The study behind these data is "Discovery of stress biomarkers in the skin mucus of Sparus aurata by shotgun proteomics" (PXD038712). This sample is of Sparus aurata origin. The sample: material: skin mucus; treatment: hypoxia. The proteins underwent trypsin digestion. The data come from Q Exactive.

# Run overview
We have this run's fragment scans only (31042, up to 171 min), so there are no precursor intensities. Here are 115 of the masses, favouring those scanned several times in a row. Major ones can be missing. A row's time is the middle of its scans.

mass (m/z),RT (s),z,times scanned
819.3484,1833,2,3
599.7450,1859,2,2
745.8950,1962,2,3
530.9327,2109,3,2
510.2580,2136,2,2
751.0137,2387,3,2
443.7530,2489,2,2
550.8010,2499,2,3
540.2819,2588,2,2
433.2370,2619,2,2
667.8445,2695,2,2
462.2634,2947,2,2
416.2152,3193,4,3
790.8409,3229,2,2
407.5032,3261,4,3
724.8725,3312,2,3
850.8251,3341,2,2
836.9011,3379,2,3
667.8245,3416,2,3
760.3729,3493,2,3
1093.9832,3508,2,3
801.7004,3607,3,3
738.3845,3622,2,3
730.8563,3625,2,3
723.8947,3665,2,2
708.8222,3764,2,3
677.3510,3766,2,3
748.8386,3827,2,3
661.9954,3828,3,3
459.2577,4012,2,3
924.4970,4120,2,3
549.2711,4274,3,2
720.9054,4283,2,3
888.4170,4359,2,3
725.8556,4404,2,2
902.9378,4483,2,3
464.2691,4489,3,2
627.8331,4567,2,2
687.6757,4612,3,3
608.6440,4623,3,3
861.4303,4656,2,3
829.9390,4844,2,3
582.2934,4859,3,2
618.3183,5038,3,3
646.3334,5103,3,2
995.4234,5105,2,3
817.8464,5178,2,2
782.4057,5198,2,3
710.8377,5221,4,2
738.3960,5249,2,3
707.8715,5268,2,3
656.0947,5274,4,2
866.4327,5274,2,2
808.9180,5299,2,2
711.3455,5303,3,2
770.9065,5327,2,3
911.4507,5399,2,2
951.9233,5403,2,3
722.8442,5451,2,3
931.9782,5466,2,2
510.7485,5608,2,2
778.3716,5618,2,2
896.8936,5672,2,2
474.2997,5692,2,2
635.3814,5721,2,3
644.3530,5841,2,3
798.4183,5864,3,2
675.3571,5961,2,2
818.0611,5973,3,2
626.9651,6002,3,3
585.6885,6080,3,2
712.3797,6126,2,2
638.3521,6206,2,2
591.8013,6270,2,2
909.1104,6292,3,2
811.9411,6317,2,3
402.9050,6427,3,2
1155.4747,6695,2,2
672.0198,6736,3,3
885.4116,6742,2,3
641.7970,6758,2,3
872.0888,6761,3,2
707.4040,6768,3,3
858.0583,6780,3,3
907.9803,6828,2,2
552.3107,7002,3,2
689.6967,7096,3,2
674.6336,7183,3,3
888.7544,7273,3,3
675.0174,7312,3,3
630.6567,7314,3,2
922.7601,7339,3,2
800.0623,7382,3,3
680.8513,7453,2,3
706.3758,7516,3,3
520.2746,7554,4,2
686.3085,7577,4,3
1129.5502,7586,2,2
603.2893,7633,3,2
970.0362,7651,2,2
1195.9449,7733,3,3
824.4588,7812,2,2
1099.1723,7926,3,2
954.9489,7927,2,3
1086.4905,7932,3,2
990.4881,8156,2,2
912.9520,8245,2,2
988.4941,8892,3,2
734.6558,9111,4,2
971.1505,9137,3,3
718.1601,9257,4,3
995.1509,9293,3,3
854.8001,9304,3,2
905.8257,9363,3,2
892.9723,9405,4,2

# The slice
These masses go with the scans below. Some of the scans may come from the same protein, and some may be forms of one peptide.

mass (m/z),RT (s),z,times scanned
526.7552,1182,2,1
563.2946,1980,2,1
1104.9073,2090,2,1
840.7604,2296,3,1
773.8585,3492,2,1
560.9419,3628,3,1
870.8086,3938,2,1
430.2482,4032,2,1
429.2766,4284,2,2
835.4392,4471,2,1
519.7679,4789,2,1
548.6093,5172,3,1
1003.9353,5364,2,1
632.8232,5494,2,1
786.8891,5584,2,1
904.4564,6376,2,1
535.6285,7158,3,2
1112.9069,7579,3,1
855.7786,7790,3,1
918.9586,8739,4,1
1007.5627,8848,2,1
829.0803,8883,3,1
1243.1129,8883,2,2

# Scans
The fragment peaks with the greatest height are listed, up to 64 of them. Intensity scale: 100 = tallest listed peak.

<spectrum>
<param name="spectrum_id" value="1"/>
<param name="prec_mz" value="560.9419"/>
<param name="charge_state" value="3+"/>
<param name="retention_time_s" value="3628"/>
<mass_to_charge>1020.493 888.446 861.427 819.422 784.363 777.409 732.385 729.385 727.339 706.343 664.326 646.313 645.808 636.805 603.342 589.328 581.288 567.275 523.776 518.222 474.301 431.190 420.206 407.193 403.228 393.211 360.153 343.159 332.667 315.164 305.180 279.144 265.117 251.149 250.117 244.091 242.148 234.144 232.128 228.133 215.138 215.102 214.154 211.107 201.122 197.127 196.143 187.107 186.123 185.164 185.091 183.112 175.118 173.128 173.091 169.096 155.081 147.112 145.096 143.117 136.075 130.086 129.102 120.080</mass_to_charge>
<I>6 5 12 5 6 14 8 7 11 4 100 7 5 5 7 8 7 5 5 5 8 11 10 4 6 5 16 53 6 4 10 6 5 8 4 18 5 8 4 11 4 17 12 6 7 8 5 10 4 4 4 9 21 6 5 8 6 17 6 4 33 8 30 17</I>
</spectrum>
Interpreted peaks: y1 (175.118); y3 (403.228); y5 (603.342); y6 (732.385); y7 (861.427); y9 2+ (523.776); y10 2+ (581.288); y11 2+ (645.808); y12 2+ (727.339); y13 2+ (784.363); b2 (228.133); y11-H2O 2+ (636.805); b2-NH3 (211.107); int(GKE) (315.164); imm. Y (136.075); y11 2+ M+1 (646.313)
Hits: {"LNYEDGKEESLLDR": "confident"}
Source protein: Structural maintenance of chromosomes protein (SMC2, A0A671YH47)
Probably mixed in: VDQIPFDASK (2+, m/z 560.29): y1 (147.112); b2 (215.102); y2 (234.144); y3 (305.180); b3 (343.159); y4 (420.206); y5 (567.275); y6 (664.326); y7 (777.409); y9 (1020.493)

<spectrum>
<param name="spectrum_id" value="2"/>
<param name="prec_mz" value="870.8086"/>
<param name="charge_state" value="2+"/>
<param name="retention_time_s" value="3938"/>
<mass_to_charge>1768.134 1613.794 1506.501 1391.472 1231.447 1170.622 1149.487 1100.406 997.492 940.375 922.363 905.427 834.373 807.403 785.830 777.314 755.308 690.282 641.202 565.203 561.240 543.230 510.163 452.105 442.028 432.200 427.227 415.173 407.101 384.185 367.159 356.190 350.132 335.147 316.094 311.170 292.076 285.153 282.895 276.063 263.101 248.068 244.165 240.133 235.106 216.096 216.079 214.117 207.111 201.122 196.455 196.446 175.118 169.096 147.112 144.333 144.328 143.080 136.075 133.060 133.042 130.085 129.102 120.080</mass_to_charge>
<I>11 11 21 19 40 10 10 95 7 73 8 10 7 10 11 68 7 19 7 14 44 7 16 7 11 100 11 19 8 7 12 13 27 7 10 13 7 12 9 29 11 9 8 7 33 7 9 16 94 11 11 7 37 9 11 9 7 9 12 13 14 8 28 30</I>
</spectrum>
Interpreted peaks: y1 (175.118); y2 (335.147); y3 (432.200); y4 (561.240); y5 (690.282); y6 (777.314); y7 (940.375); y8 (1100.406); y9 (1231.447); y10 (1391.472); y11 (1506.501); b2 (235.106); b3 (350.132); b4 (510.163); b5 (641.202); y3-NH3 (415.173); y4-H2O (543.230); y7-H2O (922.363); a2 (207.111); int(DC[+57.0215]-CO) (248.068); int(FD) (263.101); int(DC[+57.0215]) (276.063); int(C[+57.0215]M) (292.076); int(DC[+57.0215]M) (407.101); int(C[+57.0215]MC[+57.0215]) (452.105); imm. F (120.080); imm. C(cam) (133.042); imm. Y (136.075)
Hits: {"SFDC[+57.0215]MC[+57.0215]YSEEPC[+57.0215]R": "confident"}
Source protein: Hyaluronidase (SPAM1, A0A671UDD2)

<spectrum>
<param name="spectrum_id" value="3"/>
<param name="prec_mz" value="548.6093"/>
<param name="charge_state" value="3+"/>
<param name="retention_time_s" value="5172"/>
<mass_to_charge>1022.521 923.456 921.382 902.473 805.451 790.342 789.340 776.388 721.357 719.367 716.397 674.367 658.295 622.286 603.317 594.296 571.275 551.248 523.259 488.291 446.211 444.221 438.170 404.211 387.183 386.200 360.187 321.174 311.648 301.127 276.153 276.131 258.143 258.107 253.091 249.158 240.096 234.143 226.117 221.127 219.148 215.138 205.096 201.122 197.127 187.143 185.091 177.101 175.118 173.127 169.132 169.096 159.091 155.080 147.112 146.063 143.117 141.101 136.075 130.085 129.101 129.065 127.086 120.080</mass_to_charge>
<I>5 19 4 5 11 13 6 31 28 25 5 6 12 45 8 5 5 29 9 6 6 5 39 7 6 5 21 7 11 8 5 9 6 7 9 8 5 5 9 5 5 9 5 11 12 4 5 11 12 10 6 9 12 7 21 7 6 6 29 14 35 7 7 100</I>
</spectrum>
Interpreted peaks: y1 (147.112); y2 (276.153); y3 (404.211); y6 (719.367); y6 2+ (360.187); y7 (776.388); y8 (923.456); y9 (1022.521); b2 (253.091); b4 (438.170); b5 (551.248); b5 2+ (276.131); b6 (622.286); b6 2+ (311.648); b7 (721.357); y1-H2O (129.101); y1-NH3 (130.085); y2-H2O (258.143); y3-H2O (386.200); y3-NH3 (387.183); a5 (523.259); a6 (594.296); int(GP-CO) (127.086); int(PA-CO) (141.101); int(GP) (155.080); int(PA) (169.096); int(FG-CO) (177.101); int(FG) (205.096); int(GPA) (226.117); int(QE-H2O) (240.096); int(QE) (258.107); int(PAFQ) (444.221); imm. F (120.080)
Hits: {"HDGQIAVFGPAFQEK": "confident"}
Source protein: E1 ubiquitin-activating enzyme (uba7, A0A671XK77)

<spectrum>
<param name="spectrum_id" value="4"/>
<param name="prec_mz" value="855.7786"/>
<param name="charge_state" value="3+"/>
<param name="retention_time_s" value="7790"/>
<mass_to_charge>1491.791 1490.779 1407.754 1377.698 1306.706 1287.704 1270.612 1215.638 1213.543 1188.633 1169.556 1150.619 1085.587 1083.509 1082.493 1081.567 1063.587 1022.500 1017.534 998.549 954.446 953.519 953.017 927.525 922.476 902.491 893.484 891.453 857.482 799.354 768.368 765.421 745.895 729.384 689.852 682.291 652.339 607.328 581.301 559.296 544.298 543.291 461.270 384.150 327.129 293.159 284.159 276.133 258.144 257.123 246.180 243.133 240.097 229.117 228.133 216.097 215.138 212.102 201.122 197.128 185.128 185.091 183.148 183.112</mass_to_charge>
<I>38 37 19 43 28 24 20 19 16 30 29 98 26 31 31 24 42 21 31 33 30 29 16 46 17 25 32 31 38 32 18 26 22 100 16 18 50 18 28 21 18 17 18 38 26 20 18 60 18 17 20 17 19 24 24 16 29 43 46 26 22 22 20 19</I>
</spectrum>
Interpreted peaks: y6 (729.384); y7 (857.482); y9 (1085.587); y11 (1377.698); y12 (1490.779); y12 2+ (745.895); y15 2+ (902.491); y16 2+ (953.017); y17 2+ (1017.534); y18 2+ (1081.567); b3 (276.133); b11 (1188.633); y15-H2O 2+ (893.484); y16 2+ M+1 (953.519); y12 M+1 (1491.791)
Hits: {"AGFQQETSLILYEEVKPNLTER": "probable"}
Source protein: Ubiquitin carboxyl-terminal hydrolase 7 (USP7, A0A671XKD7)

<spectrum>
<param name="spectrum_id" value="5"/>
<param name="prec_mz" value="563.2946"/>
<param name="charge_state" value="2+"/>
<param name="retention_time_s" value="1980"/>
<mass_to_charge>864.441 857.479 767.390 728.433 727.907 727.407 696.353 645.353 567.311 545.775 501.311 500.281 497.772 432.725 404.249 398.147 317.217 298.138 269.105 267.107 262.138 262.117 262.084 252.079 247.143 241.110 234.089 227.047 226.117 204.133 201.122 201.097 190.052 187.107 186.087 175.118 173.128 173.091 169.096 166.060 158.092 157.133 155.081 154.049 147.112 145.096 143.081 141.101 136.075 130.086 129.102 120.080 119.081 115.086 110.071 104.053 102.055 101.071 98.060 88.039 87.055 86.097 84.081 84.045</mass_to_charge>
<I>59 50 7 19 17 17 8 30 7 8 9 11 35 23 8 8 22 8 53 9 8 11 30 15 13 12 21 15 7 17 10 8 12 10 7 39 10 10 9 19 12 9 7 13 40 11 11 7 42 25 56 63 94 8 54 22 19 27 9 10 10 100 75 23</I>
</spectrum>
Interpreted peaks: y1 (175.118); y4 (501.311); y6 (728.433); y7 (857.479); y8 2+ (497.772); b2 (269.105); b3 (398.147); y1-NH3 (158.092); a2 (241.110); imm. E-H2O (84.045); imm. L/I (86.097); imm. N (87.055); imm. E (102.055); imm. M (104.053); imm. H (110.071)
Hits: {"MHENINIVR": "confident"}
Source protein: Aconitate hydratase, mitochondrial (ACO2, A0A671VX76)

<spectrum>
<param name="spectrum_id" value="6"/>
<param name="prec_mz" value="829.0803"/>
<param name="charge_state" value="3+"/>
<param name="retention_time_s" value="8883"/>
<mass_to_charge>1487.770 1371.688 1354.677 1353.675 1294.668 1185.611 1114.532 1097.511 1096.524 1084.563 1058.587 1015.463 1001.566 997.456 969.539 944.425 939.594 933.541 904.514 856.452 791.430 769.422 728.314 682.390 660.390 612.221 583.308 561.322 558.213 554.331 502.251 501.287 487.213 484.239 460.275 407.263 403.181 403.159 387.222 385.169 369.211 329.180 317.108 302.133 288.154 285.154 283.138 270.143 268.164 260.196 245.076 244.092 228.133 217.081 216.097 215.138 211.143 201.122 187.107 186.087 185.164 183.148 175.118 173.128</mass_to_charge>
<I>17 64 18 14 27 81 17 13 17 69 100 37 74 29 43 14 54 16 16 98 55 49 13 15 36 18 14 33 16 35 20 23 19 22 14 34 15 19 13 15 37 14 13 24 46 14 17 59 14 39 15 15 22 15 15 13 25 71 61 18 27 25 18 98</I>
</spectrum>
Interpreted peaks: y2 (260.196); y3 (407.263); y4 (554.331); y5 (682.390); y6 (769.422); y7 (856.452); y8 (969.539); y9 (1084.563); y10 (1185.611); y11 (1371.688); b2 (187.107); b3 (288.154); b4 (387.222); b9 (944.425); b10 (1015.463); b11 (1114.532); y11-H2O (1353.675); b3-H2O (270.143); b4-H2O (369.211); b10-H2O (997.456); b11-H2O (1096.524); b11-NH3 (1097.511); int(VT-CO) (173.128); int(GQ) (186.087); int(VT) (201.122); int(SQ) (216.097); int(TD) (217.081); int(VQ) (228.133); int(QD) (244.092); int(DE) (245.076); int(TVQ) (329.180); int(WTD) (403.159); int(DLSS) (403.181); y11-H2O M+1 (1354.677)
Hits: {"SVTVQDEGQAVWTDLSSQFFLK": "confident"}
Source protein: E1 ubiquitin-activating enzyme (uba7, A0A671XK77)

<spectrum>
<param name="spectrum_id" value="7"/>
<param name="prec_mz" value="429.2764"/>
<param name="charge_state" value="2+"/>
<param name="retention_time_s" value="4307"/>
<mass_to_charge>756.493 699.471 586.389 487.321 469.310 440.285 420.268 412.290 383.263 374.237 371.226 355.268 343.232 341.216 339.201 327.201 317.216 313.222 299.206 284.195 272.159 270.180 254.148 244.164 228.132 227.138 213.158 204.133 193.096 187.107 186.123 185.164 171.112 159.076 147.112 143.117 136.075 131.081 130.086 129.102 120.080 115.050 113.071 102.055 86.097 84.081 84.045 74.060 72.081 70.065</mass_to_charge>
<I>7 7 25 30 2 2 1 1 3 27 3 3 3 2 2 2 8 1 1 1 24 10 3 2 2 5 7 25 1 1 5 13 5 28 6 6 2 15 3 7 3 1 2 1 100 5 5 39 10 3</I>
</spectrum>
Interpreted peaks: y1 (147.112); y3 (374.237); y4 (487.321); y4 2+ (244.164); y5 (586.389); y6 2+ (343.232); b3 (272.159); b4 (371.226); y1-H2O (129.102); y1-NH3 (130.086); y4-H2O (469.310); b3-H2O (254.148); parent-H2O 2+ (420.268); int(VL-CO) (185.164); int(VL) (213.158); int(LN) (228.132); int(VLN) (327.201); int(LNI) (341.216); int(VLNI) (440.285); imm. V (72.081); imm. T (74.060); imm. K-NH3 (84.081); imm. L/I (86.097)
Hits: {"ATVVLNIK": "likely"}
Source protein: Protocadherin 7 (PCDH7, A0A671W591), if the peptide is right

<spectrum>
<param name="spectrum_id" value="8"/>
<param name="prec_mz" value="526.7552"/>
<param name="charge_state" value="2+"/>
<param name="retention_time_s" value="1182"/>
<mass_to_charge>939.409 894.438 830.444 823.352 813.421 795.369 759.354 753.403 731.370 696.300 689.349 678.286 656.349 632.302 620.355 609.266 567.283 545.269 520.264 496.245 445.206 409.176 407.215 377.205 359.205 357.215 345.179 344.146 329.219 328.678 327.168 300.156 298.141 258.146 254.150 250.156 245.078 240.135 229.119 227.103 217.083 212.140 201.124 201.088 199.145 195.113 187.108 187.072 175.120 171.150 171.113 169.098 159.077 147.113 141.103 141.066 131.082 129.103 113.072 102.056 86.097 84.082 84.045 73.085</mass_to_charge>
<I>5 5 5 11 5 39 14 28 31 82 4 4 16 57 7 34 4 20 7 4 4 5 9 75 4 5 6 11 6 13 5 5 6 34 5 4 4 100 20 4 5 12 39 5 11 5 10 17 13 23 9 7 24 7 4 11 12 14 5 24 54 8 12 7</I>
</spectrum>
Interpreted peaks: y1 (175.120); y5 (609.266); y6 (696.300); y7 (795.369); y8 (894.438); b2 (159.077); b3 (258.146); b4 (357.215); y5-CH4SO (545.269); y6-CH4SO (632.302); y6-H2O (678.286); y7-CH4SO (731.370); y8-CH4SO (830.444); b2-H2O (141.066); b3-H2O (240.135); a2 (131.082); a4 (329.219); int(VSGT) (345.179); imm. E-H2O (84.045); imm. E (102.056)
Hits: {"GTVVSGTM[+15.9949]ER": "confident"}
Source protein: Elongation factor Tu (TUFM, A0A671VS84)

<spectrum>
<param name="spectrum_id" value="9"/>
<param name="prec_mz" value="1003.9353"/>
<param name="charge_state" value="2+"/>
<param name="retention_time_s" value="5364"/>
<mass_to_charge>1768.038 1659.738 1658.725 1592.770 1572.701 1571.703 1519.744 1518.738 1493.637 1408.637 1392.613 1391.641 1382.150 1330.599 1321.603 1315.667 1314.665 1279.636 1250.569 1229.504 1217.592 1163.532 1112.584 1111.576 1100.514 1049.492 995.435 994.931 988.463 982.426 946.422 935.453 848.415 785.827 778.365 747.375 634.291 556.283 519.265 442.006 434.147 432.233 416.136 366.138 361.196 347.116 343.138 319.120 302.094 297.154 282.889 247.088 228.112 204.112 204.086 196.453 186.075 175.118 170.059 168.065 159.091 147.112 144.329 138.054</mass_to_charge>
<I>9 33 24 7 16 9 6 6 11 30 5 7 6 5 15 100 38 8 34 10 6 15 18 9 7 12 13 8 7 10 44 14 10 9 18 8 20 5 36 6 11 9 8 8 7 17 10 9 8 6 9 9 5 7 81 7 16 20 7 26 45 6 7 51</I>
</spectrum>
Interpreted peaks: y1 (175.118); y3 (432.233); y4 (519.265); y6 (778.365); y12 (1493.637); y16 2+ (946.422); b11 (1229.504); parent-H2O 2+ (994.931); imm. W (159.091); parent-H2O 2+ M+1 (995.435)
Hits: {"DGGQRPTSWEDC[+57.0215]VSWAR": "probable"}
Source protein: E1 ubiquitin-activating enzyme (uba7, A0A671XK77)

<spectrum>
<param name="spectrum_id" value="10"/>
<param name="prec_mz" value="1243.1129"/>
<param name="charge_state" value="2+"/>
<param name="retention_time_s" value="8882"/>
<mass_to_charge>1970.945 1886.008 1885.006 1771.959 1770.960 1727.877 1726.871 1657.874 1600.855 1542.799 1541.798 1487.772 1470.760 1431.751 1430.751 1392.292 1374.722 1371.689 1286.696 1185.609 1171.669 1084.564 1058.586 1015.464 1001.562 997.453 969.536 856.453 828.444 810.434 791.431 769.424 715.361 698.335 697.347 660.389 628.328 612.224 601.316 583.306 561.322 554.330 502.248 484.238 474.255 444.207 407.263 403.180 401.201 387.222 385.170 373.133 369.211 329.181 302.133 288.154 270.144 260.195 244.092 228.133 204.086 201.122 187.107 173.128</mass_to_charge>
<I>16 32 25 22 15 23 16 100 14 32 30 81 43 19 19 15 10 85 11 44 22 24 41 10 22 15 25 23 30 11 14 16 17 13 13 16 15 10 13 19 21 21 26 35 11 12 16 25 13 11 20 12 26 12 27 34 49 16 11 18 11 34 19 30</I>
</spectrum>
Same neutral mass as scan 6, in a different charge state and at about the same time. The peaks in common include that scan's y3, y4, y6, y7, y8, y9, y10 and y11.
Interpreted peaks: y2 (260.195); y3 (407.263); y4 (554.330); y6 (769.424); y7 (856.453); y8 (969.536); y9 (1084.564); y10 (1185.609); y11 (1371.689); y12 (1470.760); y13 (1541.798); y15 (1726.871); y17 (1970.945); b2 (187.107); b3 (288.154); b4 (387.222); b10 (1015.464); b3-H2O (270.144); b4-H2O (369.211); b10-H2O (997.453); int(TVQ) (329.181); int(QDE) (373.133); int(DLSS) (403.180); int(TVQD) (444.207); y13 M+1 (1542.799); y15 M+1 (1727.877)
Hits: {"SVTVQDEGQAVWTDLSSQFFLK": "confident"}
Source protein: E1 ubiquitin-activating enzyme (uba7, A0A671XK77)

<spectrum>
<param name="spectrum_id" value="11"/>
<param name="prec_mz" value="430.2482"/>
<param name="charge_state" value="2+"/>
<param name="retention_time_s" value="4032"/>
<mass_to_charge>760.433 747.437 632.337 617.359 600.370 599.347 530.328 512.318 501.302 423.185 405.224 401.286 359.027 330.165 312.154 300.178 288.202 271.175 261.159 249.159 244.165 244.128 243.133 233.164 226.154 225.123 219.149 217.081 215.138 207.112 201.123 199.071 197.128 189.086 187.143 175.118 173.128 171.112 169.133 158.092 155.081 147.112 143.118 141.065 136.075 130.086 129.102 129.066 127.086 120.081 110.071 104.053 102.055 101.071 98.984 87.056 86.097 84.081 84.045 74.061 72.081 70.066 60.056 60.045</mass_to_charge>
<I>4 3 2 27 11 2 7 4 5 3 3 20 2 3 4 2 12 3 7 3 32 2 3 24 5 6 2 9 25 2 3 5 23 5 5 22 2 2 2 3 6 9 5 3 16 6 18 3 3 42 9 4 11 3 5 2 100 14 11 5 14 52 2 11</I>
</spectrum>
Interpreted peaks: y1 (175.118); y2 (288.202); y3 (401.286); y4 (530.328); y5 (617.359); b2 (243.133); b3 (330.165); y1-NH3 (158.092); y2-NH3 (271.175); y4-H2O (512.318); y5-H2O (599.347); y5-H2O 2+ (300.178); b2-H2O (225.123); b3-H2O (312.154); a1 (102.055); a2 (215.138); imm. S (60.045); imm. E-H2O (84.045); imm. L/I (86.097)
Hits: {"ELSELLR": "likely"}
Source protein: Protein S100-G-like (LOC115566665, A0A671W8K6), if the peptide is right

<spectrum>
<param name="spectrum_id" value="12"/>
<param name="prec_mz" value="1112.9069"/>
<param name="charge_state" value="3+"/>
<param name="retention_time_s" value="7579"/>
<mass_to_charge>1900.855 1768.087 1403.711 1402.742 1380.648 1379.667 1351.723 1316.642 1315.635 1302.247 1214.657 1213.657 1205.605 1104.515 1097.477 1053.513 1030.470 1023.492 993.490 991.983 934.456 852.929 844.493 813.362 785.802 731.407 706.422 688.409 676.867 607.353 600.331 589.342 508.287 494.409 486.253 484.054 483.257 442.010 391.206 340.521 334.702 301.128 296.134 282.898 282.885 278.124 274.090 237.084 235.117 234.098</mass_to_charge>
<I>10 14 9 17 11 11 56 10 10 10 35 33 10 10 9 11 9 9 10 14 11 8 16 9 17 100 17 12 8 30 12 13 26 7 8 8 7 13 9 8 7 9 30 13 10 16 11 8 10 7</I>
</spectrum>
Interpreted peaks: y6 (731.407); y7 (844.493); y11 (1213.657); y24 2+ (1315.635); b3 (296.134); b5 (508.287); b6 (607.353); b7 (706.422); b3-H2O (278.124); b4-H2O (391.206); b6-H2O (589.342); b7-H2O (688.409); b13-H2O 2+ (676.867); b20-NH3 2+ (1053.513); int(PH) (235.117); int(PSNAI) (483.257); y11 M+1 (1214.657)
Hits: {"GHTLVVVPHLTESYGQDTSTPSNAIPLC[+57.0215]TLK with an M+1 precursor": "possible"}
Source protein: E1 ubiquitin-activating enzyme (uba7, A0A671XK77), if the peptide is right

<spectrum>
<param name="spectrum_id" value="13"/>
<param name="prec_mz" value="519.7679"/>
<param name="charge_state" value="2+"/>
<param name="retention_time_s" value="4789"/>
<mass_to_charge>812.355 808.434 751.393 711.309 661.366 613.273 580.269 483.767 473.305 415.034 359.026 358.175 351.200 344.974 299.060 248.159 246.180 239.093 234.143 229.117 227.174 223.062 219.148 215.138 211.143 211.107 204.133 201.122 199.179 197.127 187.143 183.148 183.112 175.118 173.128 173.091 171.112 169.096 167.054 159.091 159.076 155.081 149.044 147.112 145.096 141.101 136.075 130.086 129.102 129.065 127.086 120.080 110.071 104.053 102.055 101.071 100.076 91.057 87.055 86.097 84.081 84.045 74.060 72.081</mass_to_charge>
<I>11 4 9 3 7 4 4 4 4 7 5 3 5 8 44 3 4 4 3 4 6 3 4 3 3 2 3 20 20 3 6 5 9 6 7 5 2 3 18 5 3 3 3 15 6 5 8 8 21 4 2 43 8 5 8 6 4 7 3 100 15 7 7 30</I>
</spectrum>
Interpreted peaks: y1 (147.112); y2 (204.133); y3 (351.200); y5 (580.269); y6 (711.309); y7 (812.355); b2 (227.174); y1-H2O (129.102); y1-NH3 (130.086); a2 (199.179); imm. T (74.060); imm. K-NH3 (84.081); imm. L/I (86.097); imm. N (87.055); imm. M (104.053); imm. F (120.080)
Hits: {"LLTMNDFGK": "confident"}
Source protein: E1 ubiquitin-activating enzyme (uba7, A0A671XK77)

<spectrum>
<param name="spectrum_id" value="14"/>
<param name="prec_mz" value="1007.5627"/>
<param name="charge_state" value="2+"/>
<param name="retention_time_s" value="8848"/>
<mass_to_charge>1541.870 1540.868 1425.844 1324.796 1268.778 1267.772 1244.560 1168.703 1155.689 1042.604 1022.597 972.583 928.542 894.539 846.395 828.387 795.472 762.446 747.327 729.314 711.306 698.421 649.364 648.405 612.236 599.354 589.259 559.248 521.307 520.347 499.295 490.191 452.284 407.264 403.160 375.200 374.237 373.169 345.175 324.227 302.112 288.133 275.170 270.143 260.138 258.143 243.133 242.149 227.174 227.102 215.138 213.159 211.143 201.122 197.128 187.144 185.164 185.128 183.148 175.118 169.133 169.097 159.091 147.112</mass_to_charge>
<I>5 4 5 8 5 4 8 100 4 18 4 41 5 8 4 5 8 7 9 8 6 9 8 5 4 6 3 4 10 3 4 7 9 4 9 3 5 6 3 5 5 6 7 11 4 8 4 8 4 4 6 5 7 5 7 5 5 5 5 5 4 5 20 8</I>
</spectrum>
Interpreted peaks: y1 (147.112); y3 (275.170); y4 (374.237); y5 (521.307); y6 (649.364); y7 (762.446); y9 (972.583); y11 (1168.703); y12 (1267.772); y13 (1324.796); y14 (1425.844); y15 (1540.868); b5 (589.259); b7 (747.327); b8 (846.395); y2-NH3 (201.122); y3-NH3 (258.143); b2-H2O (169.097); b3-H2O (270.143); b7-H2O (729.314); b8-H2O (828.387); int(VP-CO) (169.133); int(PL-CO) (183.148); int(VP) (197.128); int(PL) (211.143); int(LL) (227.174); int(LQ) (242.149); int(TW-CO) (260.138); int(TW) (288.133); int(WD) (302.112); int(PLL) (324.227); int(DTGV) (373.169); int(QFV) (375.200); int(TWD) (403.160); int(PVPL) (407.264); int(PLLQ) (452.284); int(STWD) (490.191); int(PVPLL) (520.347); int(PLLQF) (599.354); int(PVPLLQ) (648.405); int(PLLQFV) (698.421); imm. W (159.091); y12 M+1 (1268.778); y15 M+1 (1541.870)
Hits: {"VSTWDTGVPVPLLQFVGAK": "probable"}
Source protein: 2-oxoadipate dehydrogenase complex component E1 (DHTKD1, A0A671UZF0)

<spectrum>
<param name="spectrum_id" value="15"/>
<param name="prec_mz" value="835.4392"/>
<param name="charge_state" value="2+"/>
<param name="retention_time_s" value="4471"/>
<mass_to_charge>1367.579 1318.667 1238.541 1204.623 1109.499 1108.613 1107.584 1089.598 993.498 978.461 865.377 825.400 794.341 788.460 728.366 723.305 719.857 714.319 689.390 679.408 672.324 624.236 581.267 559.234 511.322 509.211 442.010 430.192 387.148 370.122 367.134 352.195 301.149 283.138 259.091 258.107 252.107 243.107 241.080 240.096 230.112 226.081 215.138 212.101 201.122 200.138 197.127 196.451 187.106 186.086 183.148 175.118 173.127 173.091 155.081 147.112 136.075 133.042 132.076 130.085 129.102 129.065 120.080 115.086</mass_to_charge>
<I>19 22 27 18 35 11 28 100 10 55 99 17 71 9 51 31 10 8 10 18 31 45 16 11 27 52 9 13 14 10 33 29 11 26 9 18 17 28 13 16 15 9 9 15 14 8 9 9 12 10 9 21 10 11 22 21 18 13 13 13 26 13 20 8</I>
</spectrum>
Interpreted peaks: y1 (175.118); y6 (689.390); y7 (788.460); y10 (1089.598); y11 (1204.623); y12 (1318.667); y13 2+ (728.366); b2 (215.138); b3 (352.195); b5 (581.267); y13-NH3 2+ (719.857); b2-H2O (197.127); b8-NH3 (865.377); int(HND) (367.134); imm. F (120.080)
Hits: {"TIHNDPGFVVTLSNR": "confident"}
Source protein: Ubiquitin carboxyl-terminal hydrolase 7 (USP7, A0A671XKD7)
Probably mixed in: ATQEEMLAAVDSC[+57.0215]SR (2+, m/z 834.37): b2 (173.091); b3 (301.149); b4 (430.192); y4 (509.211); b5 (559.234); y5 (624.236); y6 (723.305); y7 (794.341); y9 (978.461); y10 (1109.499); y11 (1238.541); y12 (1367.579)

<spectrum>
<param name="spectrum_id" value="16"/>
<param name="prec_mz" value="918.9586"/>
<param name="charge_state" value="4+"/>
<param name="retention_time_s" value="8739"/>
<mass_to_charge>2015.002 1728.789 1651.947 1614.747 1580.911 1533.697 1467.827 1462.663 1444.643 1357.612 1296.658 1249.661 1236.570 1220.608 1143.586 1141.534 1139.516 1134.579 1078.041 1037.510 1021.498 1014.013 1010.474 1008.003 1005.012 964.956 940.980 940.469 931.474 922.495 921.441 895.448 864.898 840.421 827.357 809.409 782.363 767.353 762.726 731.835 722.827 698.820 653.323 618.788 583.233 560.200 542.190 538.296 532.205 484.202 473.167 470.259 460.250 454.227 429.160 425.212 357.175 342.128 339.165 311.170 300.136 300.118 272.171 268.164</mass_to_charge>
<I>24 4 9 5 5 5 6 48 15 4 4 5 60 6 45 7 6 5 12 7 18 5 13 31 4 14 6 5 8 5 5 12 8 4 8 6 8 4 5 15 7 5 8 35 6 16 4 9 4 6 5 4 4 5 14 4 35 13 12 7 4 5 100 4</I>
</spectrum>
Interpreted peaks: y3 (425.212); y4 (538.296); y5 (653.323); y6 (782.363); y7 (895.448); y8 (1010.474); y9 (1139.516); y10 (1236.570); y10 2+ (618.788); y12 (1462.663); y12 2+ (731.835); y13 (1533.697); y13 2+ (767.353); b3 (300.118); b4 (429.160); b5 (560.200); b8 (827.357); b12 (1296.658); b16 2+ (840.421); b19 2+ (1014.013); y12-H2O (1444.643); y12-H2O 2+ (722.827); b5-H2O (542.190); b18-H2O 2+ (931.474); b19-H2O 2+ (1005.012); a5 (532.205); int(PAV) (268.164); int(MPA) (300.136); int(PDE) (342.128); int(PDEM) (473.167)
Hits: {"SPDEMPAVLISRPQTGLSFLAPEPEDLEDLYSR": "confident"}
Source protein: 26S proteasome regulatory subunit 6B (PSMC4, A0A671Y2M8)

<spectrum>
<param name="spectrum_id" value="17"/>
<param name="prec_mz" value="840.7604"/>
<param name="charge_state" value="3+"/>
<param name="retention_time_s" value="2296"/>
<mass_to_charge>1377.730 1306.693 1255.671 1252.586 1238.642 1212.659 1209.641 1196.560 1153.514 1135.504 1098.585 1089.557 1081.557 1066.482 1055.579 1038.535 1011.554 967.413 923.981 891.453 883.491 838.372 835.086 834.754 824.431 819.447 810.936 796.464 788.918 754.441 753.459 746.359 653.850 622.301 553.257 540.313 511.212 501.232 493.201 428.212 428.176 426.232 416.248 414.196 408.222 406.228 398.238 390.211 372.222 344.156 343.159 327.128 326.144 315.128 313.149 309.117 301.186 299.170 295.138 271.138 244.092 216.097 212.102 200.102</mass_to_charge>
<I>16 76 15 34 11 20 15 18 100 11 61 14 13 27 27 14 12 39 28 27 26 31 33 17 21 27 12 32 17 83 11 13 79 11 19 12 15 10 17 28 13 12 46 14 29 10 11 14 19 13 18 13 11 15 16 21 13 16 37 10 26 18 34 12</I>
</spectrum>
Interpreted peaks: y4 (416.248); y7 (754.441); y11 (1209.641); y12 (1306.693); y12 2+ (653.850); y13 (1377.730); y16 2+ (788.918); y17 2+ (824.431); y19 2+ (923.981); y21 2+ (1038.535); b2 (216.097); b3 (344.156); y3-H2O (301.186); y4-H2O (398.238); y8-H2O 2+ (426.232); b3-H2O (326.144); b3-NH3 (327.128); b4-NH3 (428.176); b13-H2O (1196.560); parent-H2O 3+ (834.754); parent-NH3 3+ (835.086); int(AGA) (200.102); int(AQA) (271.138); int(PPDKD) (553.257)
Hits: {"QSQTTQAQAGAAAPPDKDPQLPTAK": "probable"}
Source protein: Si:dkey-12j5.1 (si:dkey-12j5.1, A0A671TP69)

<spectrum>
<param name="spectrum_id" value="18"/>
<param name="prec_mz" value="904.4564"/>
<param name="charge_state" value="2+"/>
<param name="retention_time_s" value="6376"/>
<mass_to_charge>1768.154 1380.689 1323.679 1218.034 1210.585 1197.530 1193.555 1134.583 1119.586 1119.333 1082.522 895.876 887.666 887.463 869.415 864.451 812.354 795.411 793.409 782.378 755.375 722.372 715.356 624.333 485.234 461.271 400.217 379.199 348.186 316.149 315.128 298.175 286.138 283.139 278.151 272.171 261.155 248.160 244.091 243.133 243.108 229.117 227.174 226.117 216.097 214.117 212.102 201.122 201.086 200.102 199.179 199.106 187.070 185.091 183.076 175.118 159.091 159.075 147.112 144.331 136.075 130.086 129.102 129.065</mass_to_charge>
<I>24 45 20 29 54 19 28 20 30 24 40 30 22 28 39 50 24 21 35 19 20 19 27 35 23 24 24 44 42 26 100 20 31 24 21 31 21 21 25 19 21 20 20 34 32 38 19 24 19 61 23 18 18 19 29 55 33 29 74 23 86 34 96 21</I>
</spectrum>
Interpreted peaks: y1 (147.112); y2 (261.155); y3 (348.186); y4 (461.271); y5 (624.333); y6 (755.375); y7 (869.415); y9 (1082.522); y10 (1210.585); y11 (1323.679); y12 (1380.689); b2 (200.102); b3 (315.128); b5 (485.234); y1-H2O (129.102); y1-NH3 (130.086); y10-NH3 (1193.555); b2-NH3 (183.076); int(DLG) (286.138); imm. Y (136.075)
Hits: {"AQDLGIQNVNMYLSNK": "confident"}
Source protein: Phosphorylase b kinase regulatory subunit (phka1a, A0A671VG59)

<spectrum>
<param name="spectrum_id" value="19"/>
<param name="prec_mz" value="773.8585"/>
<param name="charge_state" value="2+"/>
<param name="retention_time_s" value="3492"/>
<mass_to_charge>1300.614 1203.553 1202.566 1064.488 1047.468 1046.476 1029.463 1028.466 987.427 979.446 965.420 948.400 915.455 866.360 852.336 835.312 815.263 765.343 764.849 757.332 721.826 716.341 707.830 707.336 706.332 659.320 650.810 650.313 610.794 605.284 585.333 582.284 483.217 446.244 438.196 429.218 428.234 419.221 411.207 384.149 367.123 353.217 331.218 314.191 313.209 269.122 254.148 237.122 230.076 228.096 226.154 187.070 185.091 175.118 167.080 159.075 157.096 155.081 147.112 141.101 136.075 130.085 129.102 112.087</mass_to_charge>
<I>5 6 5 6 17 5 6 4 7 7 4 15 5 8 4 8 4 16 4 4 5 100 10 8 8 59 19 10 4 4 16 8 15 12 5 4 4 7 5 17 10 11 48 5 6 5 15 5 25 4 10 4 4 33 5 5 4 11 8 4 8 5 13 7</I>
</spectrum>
Interpreted peaks: y1 (175.118); y2 (331.218); y3 (446.244); y6 (852.336); y7 (965.420); y8 (1064.488); y10 2+ (610.794); y11 2+ (659.320); y12 2+ (716.341); b2 (230.076); b4 (384.149); b5 (483.217); b6 (582.284); y2-H2O (313.209); y2-NH3 (314.191); y3-H2O (428.234); y3-NH3 (429.218); y6-NH3 (835.312); y7-NH3 (948.400); y8-H2O (1046.476); y8-NH3 (1047.468); y10-H2O (1202.566); y10-NH3 (1203.553); y11-NH3 (1300.614); y11-H2O 2+ (650.313); y11-NH3 2+ (650.810); y12-H2O 2+ (707.336); y12-NH3 2+ (707.830); b4-NH3 (367.123); parent-H2O 2+ (764.849); parent-NH3 2+ (765.343); int(GV-CO) (129.102); int(PG) (155.081); int(GV) (157.096); int(PGV) (254.148); int(NPG) (269.122); int(PGVV) (353.217); imm. R-NH3 (112.087)
Hits: {"DNPGVVLC[+57.0215]MDDRR": "confident"}
Source protein: E1 ubiquitin-activating enzyme (uba7, A0A671XK77)

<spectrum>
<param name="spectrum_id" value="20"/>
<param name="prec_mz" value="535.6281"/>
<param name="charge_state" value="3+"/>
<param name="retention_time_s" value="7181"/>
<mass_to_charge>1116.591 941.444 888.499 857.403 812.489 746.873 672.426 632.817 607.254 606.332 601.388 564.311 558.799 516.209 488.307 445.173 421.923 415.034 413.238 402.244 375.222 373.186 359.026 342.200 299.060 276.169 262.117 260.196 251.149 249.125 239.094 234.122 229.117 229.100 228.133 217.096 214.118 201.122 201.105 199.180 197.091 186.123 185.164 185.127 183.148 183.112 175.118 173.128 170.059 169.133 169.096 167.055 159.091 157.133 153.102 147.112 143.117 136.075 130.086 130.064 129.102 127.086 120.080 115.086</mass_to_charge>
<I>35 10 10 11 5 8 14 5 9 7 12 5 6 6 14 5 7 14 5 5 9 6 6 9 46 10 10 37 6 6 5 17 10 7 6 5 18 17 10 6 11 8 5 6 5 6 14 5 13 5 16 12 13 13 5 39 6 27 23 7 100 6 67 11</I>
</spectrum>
Interpreted peaks: y1 (147.112); y2 (260.196); y3 (375.222); y4 (488.307); y5 (601.388); y6 (672.426); y8 (888.499); y10 (1116.591); y10 2+ (558.799); b2 (214.118); y1-H2O (129.102); y1-NH3 (130.086); b2-NH3 (197.091); a2 (186.123); int(LLD) (342.200); int(ALLD) (413.238); int(PMSE) (445.173); int(PMSEA) (516.209); imm. F (120.080)
Hits: {"VNFKPMSEALLDIK": "confident"}
Source protein: E1 ubiquitin-activating enzyme (uba7, A0A671XK77)

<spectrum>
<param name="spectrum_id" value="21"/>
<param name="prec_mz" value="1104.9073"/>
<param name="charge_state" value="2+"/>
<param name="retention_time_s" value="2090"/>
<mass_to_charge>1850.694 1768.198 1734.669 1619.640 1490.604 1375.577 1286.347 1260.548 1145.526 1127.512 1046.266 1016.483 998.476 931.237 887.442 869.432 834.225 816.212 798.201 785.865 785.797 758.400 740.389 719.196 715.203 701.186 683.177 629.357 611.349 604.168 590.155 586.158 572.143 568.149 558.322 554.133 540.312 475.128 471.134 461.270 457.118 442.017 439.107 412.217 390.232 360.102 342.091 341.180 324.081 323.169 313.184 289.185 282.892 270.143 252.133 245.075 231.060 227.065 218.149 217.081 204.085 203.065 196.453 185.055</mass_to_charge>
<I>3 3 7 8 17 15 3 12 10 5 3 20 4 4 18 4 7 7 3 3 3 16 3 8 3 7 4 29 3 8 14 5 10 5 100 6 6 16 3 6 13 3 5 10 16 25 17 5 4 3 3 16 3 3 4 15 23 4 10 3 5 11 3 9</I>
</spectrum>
Interpreted peaks: b2 (231.060); a2 (203.065)
Hits: {"DDRAAC[+57.0215]C[+57.0215]SC[+57.0215]SASC[+57.0215]LC[+57.0215]MER": "possible"}
Source protein: Phosphoinositide phospholipase C (PLCE1, A0A671WPZ6), if the peptide is right

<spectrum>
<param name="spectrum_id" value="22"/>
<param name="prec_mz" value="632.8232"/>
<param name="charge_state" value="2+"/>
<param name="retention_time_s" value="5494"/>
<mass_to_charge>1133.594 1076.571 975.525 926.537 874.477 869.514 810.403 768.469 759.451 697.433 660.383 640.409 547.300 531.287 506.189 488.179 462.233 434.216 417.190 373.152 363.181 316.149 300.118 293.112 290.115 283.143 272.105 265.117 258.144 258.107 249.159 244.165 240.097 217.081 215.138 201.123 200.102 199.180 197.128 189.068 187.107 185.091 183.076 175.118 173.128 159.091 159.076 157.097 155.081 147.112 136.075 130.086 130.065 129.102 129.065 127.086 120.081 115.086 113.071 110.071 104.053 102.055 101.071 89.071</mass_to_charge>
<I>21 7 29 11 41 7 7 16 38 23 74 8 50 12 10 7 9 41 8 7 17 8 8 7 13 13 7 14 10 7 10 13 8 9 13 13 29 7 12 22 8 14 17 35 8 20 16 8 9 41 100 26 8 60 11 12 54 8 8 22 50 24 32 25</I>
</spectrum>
Interpreted peaks: y1 (175.118); y3 (363.181); y4 (434.216); y5 (547.300); y6 (660.383); y7 (759.451); y8 (874.477); y9 (975.525); y10 (1076.571); y11 (1133.594); b2 (189.068); b3 (290.115); b5 (506.189); y4-NH3 (417.190); b3-H2O (272.105); b4-H2O (373.152); b5-H2O (488.179); int(TDV) (316.149); imm. M (104.053)
Hits: {"MGTTDVLIAGMR": "confident"}
Source protein: E1 ubiquitin-activating enzyme (uba7, A0A671XK77)

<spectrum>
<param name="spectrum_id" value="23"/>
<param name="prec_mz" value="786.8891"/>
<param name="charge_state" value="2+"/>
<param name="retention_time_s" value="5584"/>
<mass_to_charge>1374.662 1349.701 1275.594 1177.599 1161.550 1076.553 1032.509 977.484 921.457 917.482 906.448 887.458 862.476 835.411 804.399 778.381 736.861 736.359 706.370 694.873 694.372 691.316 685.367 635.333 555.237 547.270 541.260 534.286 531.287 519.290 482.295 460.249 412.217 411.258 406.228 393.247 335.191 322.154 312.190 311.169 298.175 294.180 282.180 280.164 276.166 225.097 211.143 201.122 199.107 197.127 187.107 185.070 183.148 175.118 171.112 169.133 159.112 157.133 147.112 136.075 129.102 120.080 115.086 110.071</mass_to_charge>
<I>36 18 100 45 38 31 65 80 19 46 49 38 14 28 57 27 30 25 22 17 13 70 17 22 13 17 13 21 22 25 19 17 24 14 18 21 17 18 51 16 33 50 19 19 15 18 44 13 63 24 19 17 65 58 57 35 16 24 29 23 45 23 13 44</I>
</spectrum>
Interpreted peaks: y1 (147.112); y2 (294.180); y13 (1374.662); y14 2+ (736.359); b2 (199.107); b3 (312.190); y1-H2O (129.102); a2 (171.112); imm. F (120.080); imm. Y (136.075); y14 2+ M+1 (736.861)
Hits: {"TPIQAGGYGEFSAFK": "probable"}
Source protein: non-specific serine/threonine protein kinase (BRAF, A0A671UY14)

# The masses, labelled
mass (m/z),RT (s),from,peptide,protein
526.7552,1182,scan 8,GTVVSGTM[+15.9949]ER,TUFM
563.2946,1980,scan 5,MHENINIVR,ACO2
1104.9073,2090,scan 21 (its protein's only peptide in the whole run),DDRAAC[+57.0215]C[+57.0215]SC[+57.0215]SASC[+57.0215]LC[+57.0215]MER (uncertain),"PLCE1, if the peptide is right (rests on one peptide)"
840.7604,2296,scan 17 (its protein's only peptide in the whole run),QSQTTQAQAGAAAPPDKDPQLPTAK,si:dkey-12j5.1 (rests on one peptide)
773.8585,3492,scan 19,DNPGVVLC[+57.0215]MDDRR,uba7
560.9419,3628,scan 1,LNYEDGKEESLLDR,SMC2
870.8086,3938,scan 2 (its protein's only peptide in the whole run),SFDC[+57.0215]MC[+57.0215]YSEEPC[+57.0215]R,SPAM1 (rests on one peptide)
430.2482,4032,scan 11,ELSELLR (uncertain),"Protein S100-G-like (A0A671W8K6), if the peptide is right"
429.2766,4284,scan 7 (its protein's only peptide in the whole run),ATVVLNIK (uncertain),"PCDH7, if the peptide is right (rests on one peptide)"
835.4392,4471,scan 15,TIHNDPGFVVTLSNR,USP7
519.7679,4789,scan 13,LLTMNDFGK,uba7
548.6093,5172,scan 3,HDGQIAVFGPAFQEK,uba7
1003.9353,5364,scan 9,DGGQRPTSWEDC[+57.0215]VSWAR,uba7
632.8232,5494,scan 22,MGTTDVLIAGMR,uba7
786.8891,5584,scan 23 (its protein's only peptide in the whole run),TPIQAGGYGEFSAFK,BRAF (rests on one peptide)
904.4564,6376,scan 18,AQDLGIQNVNMYLSNK,phka1a
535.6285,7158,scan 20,VNFKPMSEALLDIK,uba7
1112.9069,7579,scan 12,GHTLVVVPHLTESYGQDTSTPSNAIPLC[+57.0215]TLK with an M+1 precursor (uncertain),"uba7, if the peptide is right"
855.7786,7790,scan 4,AGFQQETSLILYEEVKPNLTER,USP7
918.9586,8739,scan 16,SPDEMPAVLISRPQTGLSFLAPEPEDLEDLYSR,PSMC4
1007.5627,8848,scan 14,VSTWDTGVPVPLLQFVGAK,DHTKD1
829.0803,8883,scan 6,SVTVQDEGQAVWTDLSSQFFLK,uba7
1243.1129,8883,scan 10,SVTVQDEGQAVWTDLSSQFFLK,uba7

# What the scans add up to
- Scans 3, 6, 9, 10, 13, 19, 20 and 22: 7 peptides of E1 ubiquitin-activating enzyme (uba7, A0A671XK77). These scans cover residues 24-35, 52-73, 181-193, 255-277, 402-416 and 651-667 of its 1012 residues. Scan 12 may belong here too.
- Scans 4 and 15: 2 peptides of Ubiquitin carboxyl-terminal hydrolase 7 (USP7, A0A671XKD7). These scans cover residues 719-740 and 797-811 of its 1095 residues.